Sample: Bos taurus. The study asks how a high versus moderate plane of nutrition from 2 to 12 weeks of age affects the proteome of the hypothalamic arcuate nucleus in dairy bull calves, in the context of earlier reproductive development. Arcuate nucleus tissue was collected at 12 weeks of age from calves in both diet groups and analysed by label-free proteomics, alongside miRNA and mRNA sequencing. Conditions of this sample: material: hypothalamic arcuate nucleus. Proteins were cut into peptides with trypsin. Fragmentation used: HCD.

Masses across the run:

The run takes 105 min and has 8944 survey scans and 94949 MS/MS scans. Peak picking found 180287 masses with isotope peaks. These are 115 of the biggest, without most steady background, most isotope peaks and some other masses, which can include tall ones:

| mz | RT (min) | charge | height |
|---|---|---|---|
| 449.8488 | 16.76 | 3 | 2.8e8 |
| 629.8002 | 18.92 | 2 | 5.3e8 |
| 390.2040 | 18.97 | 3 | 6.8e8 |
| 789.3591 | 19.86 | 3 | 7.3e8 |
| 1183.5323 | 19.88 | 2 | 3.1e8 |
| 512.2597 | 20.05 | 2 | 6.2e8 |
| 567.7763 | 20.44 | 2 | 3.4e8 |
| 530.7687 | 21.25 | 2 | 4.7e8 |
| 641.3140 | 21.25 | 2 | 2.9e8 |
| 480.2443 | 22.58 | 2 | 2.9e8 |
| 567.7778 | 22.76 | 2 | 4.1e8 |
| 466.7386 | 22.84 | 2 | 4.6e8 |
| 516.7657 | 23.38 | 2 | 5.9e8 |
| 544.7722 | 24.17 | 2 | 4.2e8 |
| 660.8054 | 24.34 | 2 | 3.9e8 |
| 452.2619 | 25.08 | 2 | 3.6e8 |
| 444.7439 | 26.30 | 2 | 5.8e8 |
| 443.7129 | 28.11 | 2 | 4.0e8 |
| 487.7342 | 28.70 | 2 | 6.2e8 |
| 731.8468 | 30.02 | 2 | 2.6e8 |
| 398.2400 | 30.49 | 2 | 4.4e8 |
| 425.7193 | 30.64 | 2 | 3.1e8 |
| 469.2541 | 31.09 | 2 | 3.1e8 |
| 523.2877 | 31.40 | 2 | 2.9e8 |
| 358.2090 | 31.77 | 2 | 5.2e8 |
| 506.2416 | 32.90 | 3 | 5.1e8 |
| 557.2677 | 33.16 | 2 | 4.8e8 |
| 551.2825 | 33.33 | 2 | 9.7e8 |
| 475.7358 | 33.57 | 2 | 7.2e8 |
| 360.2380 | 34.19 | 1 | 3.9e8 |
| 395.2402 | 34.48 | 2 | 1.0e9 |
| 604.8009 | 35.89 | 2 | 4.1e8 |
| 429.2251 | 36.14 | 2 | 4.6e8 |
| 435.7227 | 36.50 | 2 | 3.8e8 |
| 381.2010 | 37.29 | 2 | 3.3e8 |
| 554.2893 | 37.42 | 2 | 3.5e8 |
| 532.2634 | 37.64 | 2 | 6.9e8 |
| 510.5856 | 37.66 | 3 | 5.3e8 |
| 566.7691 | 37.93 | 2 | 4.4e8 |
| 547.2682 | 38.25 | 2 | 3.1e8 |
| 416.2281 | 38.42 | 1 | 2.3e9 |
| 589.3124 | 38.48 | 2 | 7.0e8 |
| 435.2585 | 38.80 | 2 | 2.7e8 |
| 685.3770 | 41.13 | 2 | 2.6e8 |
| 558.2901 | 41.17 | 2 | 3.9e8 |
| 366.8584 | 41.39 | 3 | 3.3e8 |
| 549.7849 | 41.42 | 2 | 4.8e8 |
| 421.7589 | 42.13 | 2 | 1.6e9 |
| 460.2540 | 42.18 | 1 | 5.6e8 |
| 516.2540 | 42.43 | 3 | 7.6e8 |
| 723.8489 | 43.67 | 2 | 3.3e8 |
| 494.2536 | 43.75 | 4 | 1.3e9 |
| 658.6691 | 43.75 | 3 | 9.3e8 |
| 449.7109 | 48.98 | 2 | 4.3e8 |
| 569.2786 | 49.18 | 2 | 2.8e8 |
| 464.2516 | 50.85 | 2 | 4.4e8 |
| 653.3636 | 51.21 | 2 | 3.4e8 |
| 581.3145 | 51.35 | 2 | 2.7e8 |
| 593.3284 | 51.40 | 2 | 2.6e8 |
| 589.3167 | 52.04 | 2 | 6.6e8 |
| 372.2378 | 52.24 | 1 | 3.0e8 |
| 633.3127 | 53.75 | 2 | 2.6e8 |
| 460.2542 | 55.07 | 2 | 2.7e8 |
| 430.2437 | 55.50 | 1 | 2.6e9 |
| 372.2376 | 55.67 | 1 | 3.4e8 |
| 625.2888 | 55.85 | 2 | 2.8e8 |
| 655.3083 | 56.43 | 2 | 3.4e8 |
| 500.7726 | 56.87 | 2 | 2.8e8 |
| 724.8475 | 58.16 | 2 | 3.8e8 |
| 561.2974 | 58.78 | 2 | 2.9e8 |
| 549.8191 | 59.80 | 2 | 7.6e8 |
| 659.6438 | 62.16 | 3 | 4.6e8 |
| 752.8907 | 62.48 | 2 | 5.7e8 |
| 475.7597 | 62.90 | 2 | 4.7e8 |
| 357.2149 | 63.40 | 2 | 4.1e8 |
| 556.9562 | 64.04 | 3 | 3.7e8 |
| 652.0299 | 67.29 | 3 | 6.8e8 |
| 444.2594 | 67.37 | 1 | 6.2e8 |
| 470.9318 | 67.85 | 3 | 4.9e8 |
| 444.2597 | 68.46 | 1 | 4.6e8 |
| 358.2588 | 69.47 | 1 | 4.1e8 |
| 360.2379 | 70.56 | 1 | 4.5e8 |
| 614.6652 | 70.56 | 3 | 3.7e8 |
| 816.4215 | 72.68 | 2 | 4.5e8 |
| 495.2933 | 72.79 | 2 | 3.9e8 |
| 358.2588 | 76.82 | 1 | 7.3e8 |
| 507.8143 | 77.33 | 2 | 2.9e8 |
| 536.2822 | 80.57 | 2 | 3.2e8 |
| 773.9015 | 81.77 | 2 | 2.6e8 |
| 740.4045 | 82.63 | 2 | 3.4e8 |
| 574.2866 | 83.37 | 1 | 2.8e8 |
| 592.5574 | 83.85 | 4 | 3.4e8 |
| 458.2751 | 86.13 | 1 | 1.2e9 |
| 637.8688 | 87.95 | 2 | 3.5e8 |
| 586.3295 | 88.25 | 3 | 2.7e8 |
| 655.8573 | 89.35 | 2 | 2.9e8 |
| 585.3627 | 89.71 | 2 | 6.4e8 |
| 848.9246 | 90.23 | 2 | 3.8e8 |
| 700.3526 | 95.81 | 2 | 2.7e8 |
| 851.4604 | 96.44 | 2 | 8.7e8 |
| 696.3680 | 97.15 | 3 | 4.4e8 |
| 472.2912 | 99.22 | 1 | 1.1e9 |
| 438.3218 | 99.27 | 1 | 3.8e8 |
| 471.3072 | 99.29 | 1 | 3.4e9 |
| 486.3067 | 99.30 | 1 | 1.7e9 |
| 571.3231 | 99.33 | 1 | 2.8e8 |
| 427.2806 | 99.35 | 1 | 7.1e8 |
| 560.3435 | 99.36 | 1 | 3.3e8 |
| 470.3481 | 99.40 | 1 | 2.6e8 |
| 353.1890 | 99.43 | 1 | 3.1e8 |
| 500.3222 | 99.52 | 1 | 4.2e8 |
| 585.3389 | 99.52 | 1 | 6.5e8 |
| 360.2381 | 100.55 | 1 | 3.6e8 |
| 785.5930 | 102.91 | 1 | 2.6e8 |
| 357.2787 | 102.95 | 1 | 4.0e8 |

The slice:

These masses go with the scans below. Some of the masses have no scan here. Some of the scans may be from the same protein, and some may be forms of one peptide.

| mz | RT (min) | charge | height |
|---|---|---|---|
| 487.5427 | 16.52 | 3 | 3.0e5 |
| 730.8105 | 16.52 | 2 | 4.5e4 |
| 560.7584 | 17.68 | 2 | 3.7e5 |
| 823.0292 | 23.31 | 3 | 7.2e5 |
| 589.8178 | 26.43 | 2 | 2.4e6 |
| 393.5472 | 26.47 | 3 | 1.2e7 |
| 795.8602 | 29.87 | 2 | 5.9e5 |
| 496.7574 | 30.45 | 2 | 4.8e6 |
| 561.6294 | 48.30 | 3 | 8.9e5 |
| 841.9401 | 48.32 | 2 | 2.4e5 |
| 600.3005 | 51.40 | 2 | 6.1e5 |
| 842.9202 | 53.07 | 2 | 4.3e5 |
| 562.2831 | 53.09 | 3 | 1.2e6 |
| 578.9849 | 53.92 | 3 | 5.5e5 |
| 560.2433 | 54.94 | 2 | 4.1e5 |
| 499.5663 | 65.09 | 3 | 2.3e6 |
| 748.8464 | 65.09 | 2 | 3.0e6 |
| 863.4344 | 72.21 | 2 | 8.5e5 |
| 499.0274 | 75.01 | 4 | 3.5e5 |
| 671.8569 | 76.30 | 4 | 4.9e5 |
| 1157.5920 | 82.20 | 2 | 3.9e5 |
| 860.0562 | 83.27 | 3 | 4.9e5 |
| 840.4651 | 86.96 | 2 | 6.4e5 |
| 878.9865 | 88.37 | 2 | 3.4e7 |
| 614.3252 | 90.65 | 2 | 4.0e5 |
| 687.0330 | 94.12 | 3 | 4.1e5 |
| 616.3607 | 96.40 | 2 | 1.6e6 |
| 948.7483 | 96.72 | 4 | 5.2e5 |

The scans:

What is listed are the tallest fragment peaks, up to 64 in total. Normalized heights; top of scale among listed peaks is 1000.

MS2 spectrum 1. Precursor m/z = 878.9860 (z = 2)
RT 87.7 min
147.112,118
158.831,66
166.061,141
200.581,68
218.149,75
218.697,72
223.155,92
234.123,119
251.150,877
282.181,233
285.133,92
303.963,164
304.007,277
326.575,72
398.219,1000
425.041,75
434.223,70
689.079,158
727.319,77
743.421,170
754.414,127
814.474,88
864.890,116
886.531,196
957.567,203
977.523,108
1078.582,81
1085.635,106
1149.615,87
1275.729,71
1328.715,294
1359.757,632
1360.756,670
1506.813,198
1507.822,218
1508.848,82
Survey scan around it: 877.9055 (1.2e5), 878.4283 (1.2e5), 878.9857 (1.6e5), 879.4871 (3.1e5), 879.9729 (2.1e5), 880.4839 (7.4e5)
Peptide: IHFPLATYAPVISAEK 99%
From: Tubulin alpha-1B chain (P81947) (or a close relative)
Marked peaks: 147.112 is y1, 434.223 is y4, 743.421 is y7, 814.474 is y8, 977.523 is y9, 1078.582 is y10, 1149.615 is y11, 1359.757 is y13, 1506.813 is y14, 251.150 is b2, 398.219 is b3, 223.155 is a2, 282.181 is internal PLA, 285.133 is internal HF, 1360.756 is y13 M+1, 1507.822 is y14 M+1

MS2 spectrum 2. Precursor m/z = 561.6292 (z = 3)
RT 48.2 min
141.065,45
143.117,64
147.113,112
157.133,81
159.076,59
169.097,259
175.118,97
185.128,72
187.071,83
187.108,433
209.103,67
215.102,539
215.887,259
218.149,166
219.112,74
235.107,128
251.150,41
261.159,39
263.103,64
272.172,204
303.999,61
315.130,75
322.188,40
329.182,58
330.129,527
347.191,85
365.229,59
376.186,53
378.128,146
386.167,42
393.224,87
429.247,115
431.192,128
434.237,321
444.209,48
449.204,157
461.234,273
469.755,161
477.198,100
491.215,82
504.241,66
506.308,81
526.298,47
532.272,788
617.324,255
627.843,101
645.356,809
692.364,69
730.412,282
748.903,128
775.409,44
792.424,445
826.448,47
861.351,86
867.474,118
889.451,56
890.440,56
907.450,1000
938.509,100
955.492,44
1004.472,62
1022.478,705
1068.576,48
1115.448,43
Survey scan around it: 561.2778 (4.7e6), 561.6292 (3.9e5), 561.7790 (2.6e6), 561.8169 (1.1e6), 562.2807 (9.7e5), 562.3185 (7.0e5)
Peptide: GELEIQRDALEPGQK 90%
From: Adenine phosphoribosyltransferase (APRT, Q56JW4)
Marked peaks: 147.113 is y1, 429.247 is y4, 627.843 is y11++, 692.364 is y12++, 748.903 is y13++, 187.071 is b2, 826.448 is b7, 159.076 is a2

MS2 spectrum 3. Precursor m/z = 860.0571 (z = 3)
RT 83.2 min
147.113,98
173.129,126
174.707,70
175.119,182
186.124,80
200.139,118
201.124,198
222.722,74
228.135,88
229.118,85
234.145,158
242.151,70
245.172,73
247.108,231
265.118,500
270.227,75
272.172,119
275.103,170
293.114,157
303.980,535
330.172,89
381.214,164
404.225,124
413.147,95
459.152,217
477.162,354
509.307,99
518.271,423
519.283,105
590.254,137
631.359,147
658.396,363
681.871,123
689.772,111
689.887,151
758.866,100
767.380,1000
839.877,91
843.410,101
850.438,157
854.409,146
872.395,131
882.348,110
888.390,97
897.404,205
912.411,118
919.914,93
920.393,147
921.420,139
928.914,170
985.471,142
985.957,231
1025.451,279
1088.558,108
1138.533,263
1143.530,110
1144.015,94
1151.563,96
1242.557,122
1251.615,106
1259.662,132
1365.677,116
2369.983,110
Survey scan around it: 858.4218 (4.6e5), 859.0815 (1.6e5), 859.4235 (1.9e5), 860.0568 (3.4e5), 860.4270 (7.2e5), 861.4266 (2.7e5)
Peptide: EYSDLLNTQDM(+15.99)YNDDLIHFSK selected as M+1 95%
From: Amyloid beta protein binding family A member 1 (APBA1, F1MYC3)
Marked peaks: 147.113 is y1, 234.145 is y2, 381.214 is y3, 518.271 is y4, 631.359 is y5, 1088.558 is y9, 1251.615 is y10, 928.914 is y15++, 985.471 is y16++, 293.114 is b2, 919.914 is y15-H2O++, 920.393 is y15-NH3++, 275.103 is b2-H2O, 477.162 is b4-H2O, 590.254 is b5-H2O, 265.118 is a2

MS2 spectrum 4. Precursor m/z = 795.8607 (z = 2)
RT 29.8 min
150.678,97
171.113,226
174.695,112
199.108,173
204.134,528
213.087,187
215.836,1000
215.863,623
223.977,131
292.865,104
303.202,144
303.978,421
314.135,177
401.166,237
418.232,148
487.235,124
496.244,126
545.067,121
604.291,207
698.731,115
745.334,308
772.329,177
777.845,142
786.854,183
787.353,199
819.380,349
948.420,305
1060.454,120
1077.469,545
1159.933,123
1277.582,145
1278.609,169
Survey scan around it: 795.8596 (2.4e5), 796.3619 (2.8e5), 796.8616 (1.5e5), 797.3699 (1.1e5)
Peptide: TPDSLEESQGEDVGK 99%
From: Capping protein regulator and myosin 1 linker 1 (CARMIL1, A0AAA9SUW9)
Marked peaks: 204.134 is y2, 303.202 is y3, 418.232 is y4, 604.291 is y6, 819.380 is y8, 948.420 is y9, 1077.469 is y10, 1277.582 is y12, 745.334 is y14++, 199.108 is b2, 314.135 is b3, 401.166 is b4, 772.329 is b7, 1060.454 is y10-NH3, 496.244 is b5-H2O, 171.113 is a2, 786.854 is parent-H2O++, 787.353 is parent-NH3++, 213.087 is internal PD

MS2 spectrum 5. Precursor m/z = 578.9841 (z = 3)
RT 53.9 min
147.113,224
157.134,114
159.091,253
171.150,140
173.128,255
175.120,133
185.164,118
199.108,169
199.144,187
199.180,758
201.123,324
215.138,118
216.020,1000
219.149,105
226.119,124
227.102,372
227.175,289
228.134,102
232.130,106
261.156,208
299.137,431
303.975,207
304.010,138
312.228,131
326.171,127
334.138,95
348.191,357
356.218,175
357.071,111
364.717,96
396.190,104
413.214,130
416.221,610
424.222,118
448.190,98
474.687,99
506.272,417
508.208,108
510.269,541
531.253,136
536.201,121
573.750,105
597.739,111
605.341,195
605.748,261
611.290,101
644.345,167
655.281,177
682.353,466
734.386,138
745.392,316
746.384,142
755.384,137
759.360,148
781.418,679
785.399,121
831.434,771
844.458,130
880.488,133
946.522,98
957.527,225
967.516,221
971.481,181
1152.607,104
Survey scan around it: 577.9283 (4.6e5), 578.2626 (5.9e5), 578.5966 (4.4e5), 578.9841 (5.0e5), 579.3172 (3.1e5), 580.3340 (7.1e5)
Peptide: IIEINGQSVVATPHEK 99%
From: Amyloid beta protein binding family A member 1 (APBA1, F1MYC3)
Marked peaks: 147.113 is y1, 413.214 is y3, 510.269 is y4, 682.353 is y6, 781.418 is y7, 880.488 is y8, 967.516 is y9, 1152.607 is y11, 227.175 is b2, 356.218 is b3, 396.190 is y3-NH3, 199.180 is a2

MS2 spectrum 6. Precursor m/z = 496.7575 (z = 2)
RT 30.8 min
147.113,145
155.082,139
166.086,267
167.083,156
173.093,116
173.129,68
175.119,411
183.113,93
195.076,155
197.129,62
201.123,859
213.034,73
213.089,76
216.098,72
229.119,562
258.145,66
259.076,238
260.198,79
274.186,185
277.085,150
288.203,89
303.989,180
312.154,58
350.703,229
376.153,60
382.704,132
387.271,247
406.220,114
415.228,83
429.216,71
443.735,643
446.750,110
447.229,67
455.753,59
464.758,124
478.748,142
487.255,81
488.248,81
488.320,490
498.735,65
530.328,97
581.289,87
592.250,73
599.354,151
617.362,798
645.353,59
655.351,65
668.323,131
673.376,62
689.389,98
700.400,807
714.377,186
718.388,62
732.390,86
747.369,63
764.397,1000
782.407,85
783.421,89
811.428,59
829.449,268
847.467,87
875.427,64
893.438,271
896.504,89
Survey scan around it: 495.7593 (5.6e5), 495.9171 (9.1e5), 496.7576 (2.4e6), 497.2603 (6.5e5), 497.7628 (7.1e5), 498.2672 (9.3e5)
Peptide: VEM(+15.99)ETLVR 99%
From: Dihydropyrimidinase-related protein 5 (DPYSL5, A8E641)
Marked peaks: 175.119 is y1, 274.186 is y2, 387.271 is y3, 488.320 is y4, 617.362 is y5, 764.397 is y6, 382.704 is y6++, 893.438 is y7, 447.229 is y7++, 229.119 is b2, 376.153 is b3, 599.354 is y5-H2O, 700.400 is y6-CH4SO, 747.369 is y6-NH3, 350.703 is y6-CH4SO++, 875.427 is y7-H2O, 415.228 is y7-CH4SO++, 312.154 is b3-CH4SO, 201.123 is a2, 464.758 is parent-CH4SO++, 488.248 is parent-NH3++, 259.076 is internal EM(+15.99)-H2O, 277.085 is internal EM(+15.99)

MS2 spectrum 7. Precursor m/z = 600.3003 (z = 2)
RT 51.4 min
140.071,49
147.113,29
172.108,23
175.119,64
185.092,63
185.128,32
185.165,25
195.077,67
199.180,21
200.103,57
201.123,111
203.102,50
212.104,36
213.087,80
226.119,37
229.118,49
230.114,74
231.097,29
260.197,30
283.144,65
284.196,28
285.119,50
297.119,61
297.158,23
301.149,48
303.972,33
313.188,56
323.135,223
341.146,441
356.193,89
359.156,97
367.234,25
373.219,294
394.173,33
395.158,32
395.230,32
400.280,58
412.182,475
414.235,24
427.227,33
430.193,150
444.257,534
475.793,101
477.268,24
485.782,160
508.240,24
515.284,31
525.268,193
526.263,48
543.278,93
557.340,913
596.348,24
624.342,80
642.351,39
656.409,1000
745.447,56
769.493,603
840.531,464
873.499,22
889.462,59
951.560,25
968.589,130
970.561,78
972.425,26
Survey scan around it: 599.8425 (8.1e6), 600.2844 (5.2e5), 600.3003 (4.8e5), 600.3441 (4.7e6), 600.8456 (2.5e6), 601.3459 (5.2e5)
Peptide: YFTLNTESPK 90%
From: Cholinesterase (BCHE, P32749)
Marked peaks: 147.113 is y1, 889.462 is y8, 412.182 is b3, 525.268 is b4, 313.188 is y3-H2O, 543.278 is y5-H2O, 394.173 is b3-H2O, 283.144 is a2
Apparently also in the isolation window: ETQALVLAPTR/2 at m/z 599.84, with 175.119 is y1, 231.097 is b2, 359.156 is b3, 373.219 is y3, 430.193 is b4, 444.257 is y4, 557.340 is y5, 656.409 is y6, 769.493 is y7, 840.531 is y8, 968.589 is y9

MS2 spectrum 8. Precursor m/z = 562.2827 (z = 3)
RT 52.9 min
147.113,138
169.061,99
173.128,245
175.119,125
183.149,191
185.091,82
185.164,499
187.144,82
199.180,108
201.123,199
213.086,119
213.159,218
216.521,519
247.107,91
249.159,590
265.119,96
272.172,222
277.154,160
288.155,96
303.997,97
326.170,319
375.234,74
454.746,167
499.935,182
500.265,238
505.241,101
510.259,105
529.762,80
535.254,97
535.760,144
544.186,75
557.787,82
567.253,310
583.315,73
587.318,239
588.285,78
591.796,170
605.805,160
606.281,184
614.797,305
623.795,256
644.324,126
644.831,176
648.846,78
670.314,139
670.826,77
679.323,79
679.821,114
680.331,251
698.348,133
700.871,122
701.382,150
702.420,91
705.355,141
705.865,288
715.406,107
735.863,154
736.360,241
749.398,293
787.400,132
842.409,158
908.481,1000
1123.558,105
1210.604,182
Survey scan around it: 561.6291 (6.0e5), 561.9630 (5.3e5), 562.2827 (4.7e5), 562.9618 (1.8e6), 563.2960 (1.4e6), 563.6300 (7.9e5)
Peptide: DPLLLSGTHVM(+15.99)EGSGR 90%
From: Calcium-transporting ATPase (ATP2B1, A0A3Q1ND98)
Marked peaks: 175.119 is y1, 567.253 is y11++, 623.795 is y12++, 680.331 is y13++, 213.086 is b2, 326.170 is b3, 535.254 is y11-CH4SO++, 591.796 is y12-CH4SO++, 185.091 is a2
Apparently also in the isolation window: IYSLSSQPIDHEGIK/3 at m/z 562.96, with 147.113 is y1, 277.154 is b2, 583.315 is y5, 698.348 is y6, 908.481 is y8, 1210.604 is y11

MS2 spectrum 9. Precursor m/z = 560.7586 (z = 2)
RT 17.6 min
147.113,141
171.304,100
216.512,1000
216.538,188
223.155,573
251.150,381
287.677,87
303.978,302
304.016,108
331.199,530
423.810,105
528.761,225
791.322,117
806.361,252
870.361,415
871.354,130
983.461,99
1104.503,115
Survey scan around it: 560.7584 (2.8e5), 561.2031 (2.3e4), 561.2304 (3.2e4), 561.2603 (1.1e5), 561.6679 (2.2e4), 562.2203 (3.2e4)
Peptide: HIYNM(+15.99)DPSK 99%
From: Laminin subunit alpha-4 (LAMA4, A0A3Q1N9E9)
Marked peaks: 147.113 is y1, 331.199 is y3, 870.361 is y7, 983.461 is y8, 251.150 is b2, 223.155 is a2, 528.761 is parent-CH4SO++

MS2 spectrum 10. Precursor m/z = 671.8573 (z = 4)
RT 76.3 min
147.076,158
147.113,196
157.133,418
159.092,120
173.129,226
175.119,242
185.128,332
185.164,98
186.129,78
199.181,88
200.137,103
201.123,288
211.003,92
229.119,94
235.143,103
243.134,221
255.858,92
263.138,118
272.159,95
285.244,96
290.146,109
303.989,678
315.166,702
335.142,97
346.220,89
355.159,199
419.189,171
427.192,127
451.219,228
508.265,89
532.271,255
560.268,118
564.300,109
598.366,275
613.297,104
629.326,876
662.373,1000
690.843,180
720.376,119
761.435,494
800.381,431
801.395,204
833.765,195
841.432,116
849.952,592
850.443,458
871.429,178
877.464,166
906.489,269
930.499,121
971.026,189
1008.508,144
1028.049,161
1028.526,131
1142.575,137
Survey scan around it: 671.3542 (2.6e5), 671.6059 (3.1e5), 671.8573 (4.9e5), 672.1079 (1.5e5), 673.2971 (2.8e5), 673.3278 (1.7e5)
Peptide: LASALAHNPTSGLHTINLAGNPLEDR selected as M+2 90%
From: Capping protein regulator and myosin 1 linker 1 (CARMIL1, A0AAA9SUW9)
Marked peaks: 175.119 is y1, 290.146 is y2, 419.189 is y3, 532.271 is y4, 629.326 is y5, 315.166 is y5++, 800.381 is y7, 871.429 is y8, 185.128 is b2, 272.159 is b3, 849.952 is b17++, 906.489 is b18++, 841.432 is b17-NH3++, 157.133 is a2

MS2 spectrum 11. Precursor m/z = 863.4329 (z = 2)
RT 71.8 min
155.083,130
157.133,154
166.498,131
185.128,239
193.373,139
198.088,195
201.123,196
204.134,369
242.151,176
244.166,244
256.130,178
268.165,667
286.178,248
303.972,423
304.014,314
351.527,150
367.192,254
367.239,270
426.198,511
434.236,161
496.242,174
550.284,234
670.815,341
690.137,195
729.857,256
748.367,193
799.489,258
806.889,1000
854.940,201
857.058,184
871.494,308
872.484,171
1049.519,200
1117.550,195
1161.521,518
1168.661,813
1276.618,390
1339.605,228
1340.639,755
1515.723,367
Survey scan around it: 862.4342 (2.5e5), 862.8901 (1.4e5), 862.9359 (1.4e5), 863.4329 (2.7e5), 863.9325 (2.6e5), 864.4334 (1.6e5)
Peptide: LPGPTVC(+57.02)ASYALEYGK 99%
From: Adenine phosphoribosyltransferase (APRT, Q56JW4)
Marked peaks: 204.134 is y2, 367.192 is y3, 496.242 is y4, 1161.521 is y10, 729.857 is y13++, 1515.723 is y14, 806.889 is y15++, 268.165 is b3, 1117.550 is b11, 256.130 is internal GPT

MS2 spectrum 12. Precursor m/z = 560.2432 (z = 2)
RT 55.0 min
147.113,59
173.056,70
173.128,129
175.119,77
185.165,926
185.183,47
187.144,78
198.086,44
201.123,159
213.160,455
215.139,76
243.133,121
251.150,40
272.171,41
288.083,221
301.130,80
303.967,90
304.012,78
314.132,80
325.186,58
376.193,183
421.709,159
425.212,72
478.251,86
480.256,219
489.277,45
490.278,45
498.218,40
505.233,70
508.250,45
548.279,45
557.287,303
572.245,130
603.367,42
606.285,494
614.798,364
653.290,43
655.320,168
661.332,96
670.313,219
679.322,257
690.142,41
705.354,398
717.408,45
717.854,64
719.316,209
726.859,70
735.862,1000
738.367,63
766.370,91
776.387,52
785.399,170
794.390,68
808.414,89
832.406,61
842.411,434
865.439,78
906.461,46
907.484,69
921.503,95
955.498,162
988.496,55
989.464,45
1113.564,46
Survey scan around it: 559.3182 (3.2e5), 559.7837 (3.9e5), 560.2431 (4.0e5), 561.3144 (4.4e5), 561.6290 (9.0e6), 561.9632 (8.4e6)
Peptide: DGDLFM(+15.99)SYR 90%
From: Cytosolic purine 5'-nucleotidase (NT5C2, O46411)
Marked peaks: 175.119 is y1, 425.212 is y3, 572.245 is y4, 719.316 is y5, 832.406 is y6, 173.056 is b2, 288.083 is b3, 508.250 is y4-CH4SO, 655.320 is y5-CH4SO

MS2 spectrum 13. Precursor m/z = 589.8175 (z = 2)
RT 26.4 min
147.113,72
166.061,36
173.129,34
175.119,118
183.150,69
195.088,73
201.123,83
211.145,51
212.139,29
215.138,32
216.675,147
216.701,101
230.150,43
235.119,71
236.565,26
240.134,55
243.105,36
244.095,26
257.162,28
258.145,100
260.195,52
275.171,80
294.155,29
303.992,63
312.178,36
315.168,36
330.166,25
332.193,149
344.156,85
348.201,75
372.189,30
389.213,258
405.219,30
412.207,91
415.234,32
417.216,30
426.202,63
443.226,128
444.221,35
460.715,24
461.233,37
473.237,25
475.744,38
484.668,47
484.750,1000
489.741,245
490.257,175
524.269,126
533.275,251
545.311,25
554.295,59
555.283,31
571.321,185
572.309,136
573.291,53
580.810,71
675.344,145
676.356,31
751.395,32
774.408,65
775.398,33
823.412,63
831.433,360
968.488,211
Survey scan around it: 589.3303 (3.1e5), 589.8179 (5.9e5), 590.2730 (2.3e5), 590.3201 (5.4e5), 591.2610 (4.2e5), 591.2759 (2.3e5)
Peptide: IPHGVTGVQDR 98%
From: Dihydropyrimidinase-related protein 5 (DPYSL5, A8E641)
Marked peaks: 175.119 is y1, 675.344 is y6, 774.408 is y7, 831.433 is y8, 968.488 is y9, 484.750 is y9++, 533.275 is y10++, 211.145 is b2, 348.201 is b3, 405.219 is b4, 475.744 is y9-H2O++, 524.269 is y10-H2O++, 183.150 is a2, 580.810 is parent-H2O++, 173.129 is internal VT-CO, 195.088 is internal HG, 201.123 is internal VT, 235.119 is internal PH, 240.134 is internal GVT-H2O, 244.095 is internal QD, 258.145 is internal GVT, 294.155 is internal HGV, 315.168 is internal GVTG

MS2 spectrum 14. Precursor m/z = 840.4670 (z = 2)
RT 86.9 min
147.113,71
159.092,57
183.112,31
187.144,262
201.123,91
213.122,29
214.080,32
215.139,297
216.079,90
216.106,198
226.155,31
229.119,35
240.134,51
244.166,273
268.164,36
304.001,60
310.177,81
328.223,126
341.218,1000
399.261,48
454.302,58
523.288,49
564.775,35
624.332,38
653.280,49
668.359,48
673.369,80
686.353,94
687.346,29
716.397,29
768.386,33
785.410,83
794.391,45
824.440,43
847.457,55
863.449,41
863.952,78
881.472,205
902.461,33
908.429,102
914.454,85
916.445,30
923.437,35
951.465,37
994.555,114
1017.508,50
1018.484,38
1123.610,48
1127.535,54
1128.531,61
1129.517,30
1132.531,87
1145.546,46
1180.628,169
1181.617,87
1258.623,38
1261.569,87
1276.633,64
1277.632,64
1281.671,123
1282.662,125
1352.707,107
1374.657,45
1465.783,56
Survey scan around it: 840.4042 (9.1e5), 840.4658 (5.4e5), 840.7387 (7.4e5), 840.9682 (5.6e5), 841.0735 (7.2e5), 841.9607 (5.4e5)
Peptide: TILATGELGSLTNVYK 99%
From: Deoxyribose-phosphate aldolase (DERA, Q3T0V9)
Marked peaks: 147.113 is y1, 310.177 is y2, 523.288 is y4, 624.332 is y5, 881.472 is y8, 994.555 is y9, 1123.610 is y10, 1180.628 is y11, 1281.671 is y12, 1352.707 is y13, 1465.783 is y14, 215.139 is b2, 328.223 is b3, 399.261 is b4, 668.359 is b7-H2O, 187.144 is a2

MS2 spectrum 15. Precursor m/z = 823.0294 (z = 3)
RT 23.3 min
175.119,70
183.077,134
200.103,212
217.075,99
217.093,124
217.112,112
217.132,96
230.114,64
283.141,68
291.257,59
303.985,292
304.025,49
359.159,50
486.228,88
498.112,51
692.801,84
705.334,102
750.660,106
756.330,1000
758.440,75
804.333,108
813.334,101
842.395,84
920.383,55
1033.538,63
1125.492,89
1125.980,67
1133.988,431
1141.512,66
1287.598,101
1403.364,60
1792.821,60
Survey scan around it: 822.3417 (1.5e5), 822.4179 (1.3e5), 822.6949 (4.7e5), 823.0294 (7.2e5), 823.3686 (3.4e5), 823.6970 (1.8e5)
Peptide: AQPGQQQQQQEEDEHGEC(+57.02)LAR selected as M+1 90%
From: Amyloid beta protein binding family A member 1 (APBA1, F1MYC3)
Marked peaks: 175.119 is y1, 705.334 is y6, 842.395 is y7, 1133.988 is y19++, 756.330 is y19+++, 200.103 is b2, 920.383 is y15-NH3++, 183.077 is b2-NH3, 283.141 is internal QPG

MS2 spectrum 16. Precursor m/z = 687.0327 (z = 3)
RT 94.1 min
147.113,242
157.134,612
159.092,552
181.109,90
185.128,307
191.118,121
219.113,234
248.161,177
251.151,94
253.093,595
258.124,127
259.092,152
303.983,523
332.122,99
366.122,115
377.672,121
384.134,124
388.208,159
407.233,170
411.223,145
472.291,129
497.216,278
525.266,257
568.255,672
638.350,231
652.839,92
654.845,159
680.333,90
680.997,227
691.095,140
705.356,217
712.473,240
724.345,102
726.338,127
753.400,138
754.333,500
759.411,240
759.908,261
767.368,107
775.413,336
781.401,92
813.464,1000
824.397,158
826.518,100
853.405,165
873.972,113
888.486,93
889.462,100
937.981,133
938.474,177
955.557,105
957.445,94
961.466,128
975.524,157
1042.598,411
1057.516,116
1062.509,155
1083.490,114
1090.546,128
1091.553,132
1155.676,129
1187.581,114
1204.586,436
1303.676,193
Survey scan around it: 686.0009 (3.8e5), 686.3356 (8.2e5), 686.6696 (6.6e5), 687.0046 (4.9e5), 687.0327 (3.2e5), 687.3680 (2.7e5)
Peptide: ALEEVPIHIEDPPFPSIR 90%
From: Capping protein regulator and myosin 1 linker 1 (CARMIL1, A0AAA9SUW9)
Marked peaks: 472.291 is y4, 813.464 is y7, 407.233 is y7++, 1057.516 is y9, 759.411 is y13++, 937.981 is y16++, 185.128 is b2, 889.462 is b8, 157.134 is a2, 705.356 is internal PIHIED, 759.908 is y13++ M+1
Apparently also in the isolation window: HDMLAWVNDSLHLNYTK/3 at m/z 686.34, with 147.113 is y1, 248.161 is y2, 253.093 is b2, 384.134 is b3, 411.223 is y3, 497.216 is b4, 525.266 is y4, 568.255 is b5, 638.350 is y5, 754.333 is b6, 853.405 is b7, 888.486 is y7, 975.524 is y8, 1090.546 is y9, 1204.586 is y10

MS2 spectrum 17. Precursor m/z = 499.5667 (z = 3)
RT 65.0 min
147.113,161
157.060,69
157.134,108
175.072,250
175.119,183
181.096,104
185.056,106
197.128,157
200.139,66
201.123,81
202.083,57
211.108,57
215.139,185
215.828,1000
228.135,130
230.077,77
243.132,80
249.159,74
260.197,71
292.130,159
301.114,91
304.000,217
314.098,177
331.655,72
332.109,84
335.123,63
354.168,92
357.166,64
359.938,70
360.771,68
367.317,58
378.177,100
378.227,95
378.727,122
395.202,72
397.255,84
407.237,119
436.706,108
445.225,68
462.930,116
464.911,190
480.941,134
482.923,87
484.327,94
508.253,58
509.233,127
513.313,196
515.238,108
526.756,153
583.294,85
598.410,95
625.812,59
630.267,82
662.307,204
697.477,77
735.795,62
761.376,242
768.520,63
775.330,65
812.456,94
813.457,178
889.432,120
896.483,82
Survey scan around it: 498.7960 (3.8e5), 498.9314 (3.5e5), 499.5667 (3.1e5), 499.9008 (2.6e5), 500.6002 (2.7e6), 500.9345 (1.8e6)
Peptide: DSELYQVFHAC(+57.02)K 99%
From: Dihydropyrimidinase-related protein 5 (DPYSL5, A8E641)
Marked peaks: 147.113 is y1, 378.177 is y3, 515.238 is y4, 662.307 is y5, 331.655 is y5++, 761.376 is y6, 889.432 is y7, 445.225 is y7++, 526.756 is y8++, 583.294 is y9++, 332.109 is b3, 436.706 is y7-NH3++, 185.056 is b2-H2O, 314.098 is b3-H2O, 175.072 is a2

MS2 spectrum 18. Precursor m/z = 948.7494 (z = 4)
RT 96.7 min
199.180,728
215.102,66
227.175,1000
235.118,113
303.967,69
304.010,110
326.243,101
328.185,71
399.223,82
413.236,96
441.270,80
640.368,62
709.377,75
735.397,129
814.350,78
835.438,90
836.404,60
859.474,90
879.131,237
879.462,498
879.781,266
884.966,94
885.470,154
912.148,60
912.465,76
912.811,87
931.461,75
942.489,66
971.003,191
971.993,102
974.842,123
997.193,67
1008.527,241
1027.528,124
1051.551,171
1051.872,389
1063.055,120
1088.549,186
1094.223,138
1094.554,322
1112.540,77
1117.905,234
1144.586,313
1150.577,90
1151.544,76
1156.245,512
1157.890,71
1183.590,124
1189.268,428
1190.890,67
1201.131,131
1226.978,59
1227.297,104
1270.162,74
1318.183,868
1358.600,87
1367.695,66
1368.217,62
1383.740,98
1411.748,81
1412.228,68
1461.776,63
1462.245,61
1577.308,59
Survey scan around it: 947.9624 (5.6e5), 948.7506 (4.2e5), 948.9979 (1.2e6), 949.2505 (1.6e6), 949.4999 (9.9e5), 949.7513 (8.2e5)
Peptide: ILVDAQETTSVPHIYAIGDVAEGRPELTPTAIMAGR 99%
From: Thioredoxin reductase 2, mitochondrial (TXNRD2, Q9N2I8)
Marked peaks: 735.397 is y14++, 835.438 is y16++, 884.966 is y17++, 942.489 is y18++, 971.003 is y19++, 1027.528 is y20++, 1063.055 is y21++, 1144.586 is y22++, 1201.131 is y23++, 1318.183 is y25++, 879.131 is y25+++, 912.148 is y26+++, 974.842 is y28+++, 1008.527 is y29+++, 1094.223 is y31+++, 1117.905 is y32+++, 1156.245 is y33+++, 1189.268 is y34+++, 227.175 is b2, 326.243 is b3, 441.270 is b4, 640.368 is b6, 199.180 is a2, 215.102 is internal VD, 235.118 is internal PH, 328.185 is internal LVD, 399.223 is internal LVDA, 413.236 is internal LTPT, 879.462 is y25+++ M+1, 885.470 is y17++ M+1, 1094.554 is y31+++ M+1

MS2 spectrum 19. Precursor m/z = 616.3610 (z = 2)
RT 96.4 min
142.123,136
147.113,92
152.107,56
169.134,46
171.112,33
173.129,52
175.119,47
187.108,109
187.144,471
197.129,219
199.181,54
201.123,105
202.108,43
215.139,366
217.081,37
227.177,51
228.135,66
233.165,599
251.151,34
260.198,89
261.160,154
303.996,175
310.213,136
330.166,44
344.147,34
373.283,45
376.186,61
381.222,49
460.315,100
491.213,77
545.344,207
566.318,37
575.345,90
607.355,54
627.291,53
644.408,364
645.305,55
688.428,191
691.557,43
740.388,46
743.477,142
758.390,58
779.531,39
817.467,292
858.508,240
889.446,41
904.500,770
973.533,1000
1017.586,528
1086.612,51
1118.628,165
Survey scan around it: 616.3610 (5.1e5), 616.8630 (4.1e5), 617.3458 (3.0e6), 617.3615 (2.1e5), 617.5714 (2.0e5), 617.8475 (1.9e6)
Peptide: LTLSELDSIIK 99%
From: Laminin subunit alpha-4 (LAMA4, A0A3Q1N9E9)
Marked peaks: 147.113 is y1, 260.198 is y2, 373.283 is y3, 460.315 is y4, 575.345 is y5, 688.428 is y6, 817.467 is y7, 904.500 is y8, 1017.586 is y9, 1118.628 is y10, 215.139 is b2, 197.129 is b2-H2O, 310.213 is b3-H2O, 187.144 is a2, 607.355 is parent-H2O++, 173.129 is internal LS-CO, 199.181 is internal II-CO, 201.123 is internal LS, 217.081 is internal SE, 227.177 is internal II, 330.166 is internal LSE
Apparently also in the isolation window: FIDDVVSAVLR/2 at m/z 617.35, with 175.119 is y1, 261.160 is b2, 376.186 is b3, 491.213 is b4, 545.344 is y5, 644.408 is y6, 743.477 is y7, 858.508 is y8, 973.533 is y9, 1086.612 is y10

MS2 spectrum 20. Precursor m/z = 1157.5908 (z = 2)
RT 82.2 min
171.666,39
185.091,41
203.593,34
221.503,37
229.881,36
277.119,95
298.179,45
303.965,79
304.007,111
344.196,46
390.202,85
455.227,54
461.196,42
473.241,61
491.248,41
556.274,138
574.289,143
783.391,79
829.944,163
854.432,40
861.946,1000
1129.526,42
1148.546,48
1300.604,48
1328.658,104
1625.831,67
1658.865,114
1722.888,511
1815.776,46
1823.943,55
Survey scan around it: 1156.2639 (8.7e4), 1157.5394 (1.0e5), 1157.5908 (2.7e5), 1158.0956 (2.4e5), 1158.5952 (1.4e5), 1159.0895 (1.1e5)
Peptide: none found

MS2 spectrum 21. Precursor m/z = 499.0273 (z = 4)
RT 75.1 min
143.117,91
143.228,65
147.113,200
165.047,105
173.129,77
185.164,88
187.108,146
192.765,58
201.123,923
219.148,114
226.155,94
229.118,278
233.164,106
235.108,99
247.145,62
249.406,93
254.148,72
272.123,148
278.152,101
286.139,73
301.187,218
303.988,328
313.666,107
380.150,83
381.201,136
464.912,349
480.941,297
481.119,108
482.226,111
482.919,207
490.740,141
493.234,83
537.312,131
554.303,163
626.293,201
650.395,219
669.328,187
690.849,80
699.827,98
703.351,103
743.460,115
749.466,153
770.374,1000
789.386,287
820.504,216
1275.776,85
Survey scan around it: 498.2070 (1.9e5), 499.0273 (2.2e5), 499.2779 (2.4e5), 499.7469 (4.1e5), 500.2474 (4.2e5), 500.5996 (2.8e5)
Peptide: GVDRTPYLGDVAVIVHPGK 99%
From: Dihydropyrimidinase-related protein 5 (DPYSL5, A8E641)
Marked peaks: 147.113 is y1, 301.187 is y3, 537.312 is y5, 650.395 is y6, 749.466 is y7, 820.504 is y8, 272.123 is b3, 313.666 is b6++, 789.386 is b7, 187.108 is y2-NH3, 286.139 is internal LGD

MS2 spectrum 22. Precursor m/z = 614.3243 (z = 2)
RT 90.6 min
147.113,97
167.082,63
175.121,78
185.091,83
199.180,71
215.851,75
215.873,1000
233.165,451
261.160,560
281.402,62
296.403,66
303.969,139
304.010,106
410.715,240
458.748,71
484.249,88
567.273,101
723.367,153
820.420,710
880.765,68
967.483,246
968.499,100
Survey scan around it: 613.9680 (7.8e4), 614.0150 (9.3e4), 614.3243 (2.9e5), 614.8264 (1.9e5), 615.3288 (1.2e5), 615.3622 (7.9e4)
Peptide: IFFPGVSEFGK 90%
From: Cholinesterase (BCHE, P32749)
Marked peaks: 147.113 is y1, 567.273 is y5, 723.367 is y7, 820.420 is y8, 410.715 is y8++, 967.483 is y9, 484.249 is y9++, 261.160 is b2, 233.165 is a2

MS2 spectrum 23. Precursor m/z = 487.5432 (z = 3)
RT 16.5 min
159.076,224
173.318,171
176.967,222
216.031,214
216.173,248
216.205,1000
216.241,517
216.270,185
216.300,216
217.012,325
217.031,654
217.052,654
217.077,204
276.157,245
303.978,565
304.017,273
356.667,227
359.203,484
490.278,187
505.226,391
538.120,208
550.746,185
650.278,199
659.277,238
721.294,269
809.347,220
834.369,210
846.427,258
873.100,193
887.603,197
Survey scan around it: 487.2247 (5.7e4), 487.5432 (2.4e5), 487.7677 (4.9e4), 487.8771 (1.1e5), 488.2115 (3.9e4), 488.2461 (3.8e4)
Peptide: GSESHELSEGGDEK 90%
From: Capping protein regulator and myosin 1 linker 1 (CARMIL1, A0AAA9SUW9)
Marked peaks: 276.157 is y2, 505.226 is y5, 721.294 is y7, 834.369 is y8, 550.746 is y10++, 650.278 is y12-NH3++, 809.347 is b8-H2O

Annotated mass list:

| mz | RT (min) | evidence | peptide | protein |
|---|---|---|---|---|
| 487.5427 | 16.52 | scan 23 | GSESHELSEGGDEK | CARMIL1 |
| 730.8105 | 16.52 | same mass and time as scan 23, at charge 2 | GSESHELSEGGDEK | CARMIL1 |
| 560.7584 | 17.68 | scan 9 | HIYNM(+15.99)DPSK | LAMA4 |
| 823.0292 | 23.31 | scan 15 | AQPGQQQQQQEEDEHGEC(+57.02)LAR selected as M+1 | APBA1 |
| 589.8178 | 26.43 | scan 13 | IPHGVTGVQDR | DPYSL5 |
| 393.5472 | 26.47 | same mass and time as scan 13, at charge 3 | IPHGVTGVQDR | DPYSL5 |
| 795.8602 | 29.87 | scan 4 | TPDSLEESQGEDVGK | CARMIL1 |
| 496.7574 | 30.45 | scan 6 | VEM(+15.99)ETLVR | DPYSL5 |
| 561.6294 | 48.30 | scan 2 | GELEIQRDALEPGQK | APRT |
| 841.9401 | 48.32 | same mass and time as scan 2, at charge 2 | GELEIQRDALEPGQK | APRT |
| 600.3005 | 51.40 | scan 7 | YFTLNTESPK | BCHE |
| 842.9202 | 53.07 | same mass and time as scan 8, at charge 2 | DPLLLSGTHVM(+15.99)EGSGR | ATP2B1 |
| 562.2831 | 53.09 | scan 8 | DPLLLSGTHVM(+15.99)EGSGR | ATP2B1 |
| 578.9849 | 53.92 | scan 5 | IIEINGQSVVATPHEK | APBA1 |
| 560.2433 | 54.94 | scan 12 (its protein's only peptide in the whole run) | DGDLFM(+15.99)SYR | NT5C2 (rests on one peptide) |
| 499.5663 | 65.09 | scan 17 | DSELYQVFHAC(+57.02)K | DPYSL5 |
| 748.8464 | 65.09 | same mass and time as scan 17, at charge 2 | DSELYQVFHAC(+57.02)K | DPYSL5 |
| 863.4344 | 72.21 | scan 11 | LPGPTVC(+57.02)ASYALEYGK | APRT |
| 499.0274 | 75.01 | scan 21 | GVDRTPYLGDVAVIVHPGK | DPYSL5 |
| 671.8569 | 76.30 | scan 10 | LASALAHNPTSGLHTINLAGNPLEDR selected as M+2 | CARMIL1 |
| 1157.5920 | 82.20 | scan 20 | unassigned | - |
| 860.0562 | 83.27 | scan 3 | EYSDLLNTQDM(+15.99)YNDDLIHFSK selected as M+1 | APBA1 |
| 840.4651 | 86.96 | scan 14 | TILATGELGSLTNVYK | DERA |
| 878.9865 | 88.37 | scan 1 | IHFPLATYAPVISAEK | Tubulin alpha-1B chain (P81947) (or a close relative) |
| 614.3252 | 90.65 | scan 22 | IFFPGVSEFGK | BCHE |
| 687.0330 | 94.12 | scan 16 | ALEEVPIHIEDPPFPSIR | CARMIL1 |
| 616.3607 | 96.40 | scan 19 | LTLSELDSIIK | LAMA4 |
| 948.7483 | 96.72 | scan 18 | ILVDAQETTSVPHIYAIGDVAEGRPELTPTAIMAGR | TXNRD2 |

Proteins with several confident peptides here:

- Scans 2 and 11: 2 peptides of Adenine phosphoribosyltransferase (APRT, Q56JW4). These scans cover residues 92-122 of its 180 residues.
- Scans 3, 5 and 15: 3 peptides of Amyloid beta protein binding family A member 1 (APBA1, F1MYC3). These scans cover residues 59-79, 628-648 and 786-801 of its 835 residues.
- Scans 4, 10, 16 and 23: 4 peptides of Capping protein regulator and myosin 1 linker 1 (CARMIL1, A0AAA9SUW9). These scans cover residues 266-291, 945-962, 1046-1059 and 1127-1141 of its 1422 residues.
- Scans 6, 13, 17 and 21: 4 peptides of Dihydropyrimidinase-related protein 5 (DPYSL5, A8E641). These scans cover residues 143-150, 171-182, 344-354 and 486-504 of its 564 residues.
- Scans 7 and 22: 2 peptides of Cholinesterase (BCHE, P32749). These scans cover residues 384-394 and 528-537 of its 602 residues.
- Scans 9 and 19: 2 peptides of Laminin subunit alpha-4 (LAMA4, A0A3Q1N9E9). These scans cover residues 546-556 and 1024-1032 of its 1824 residues.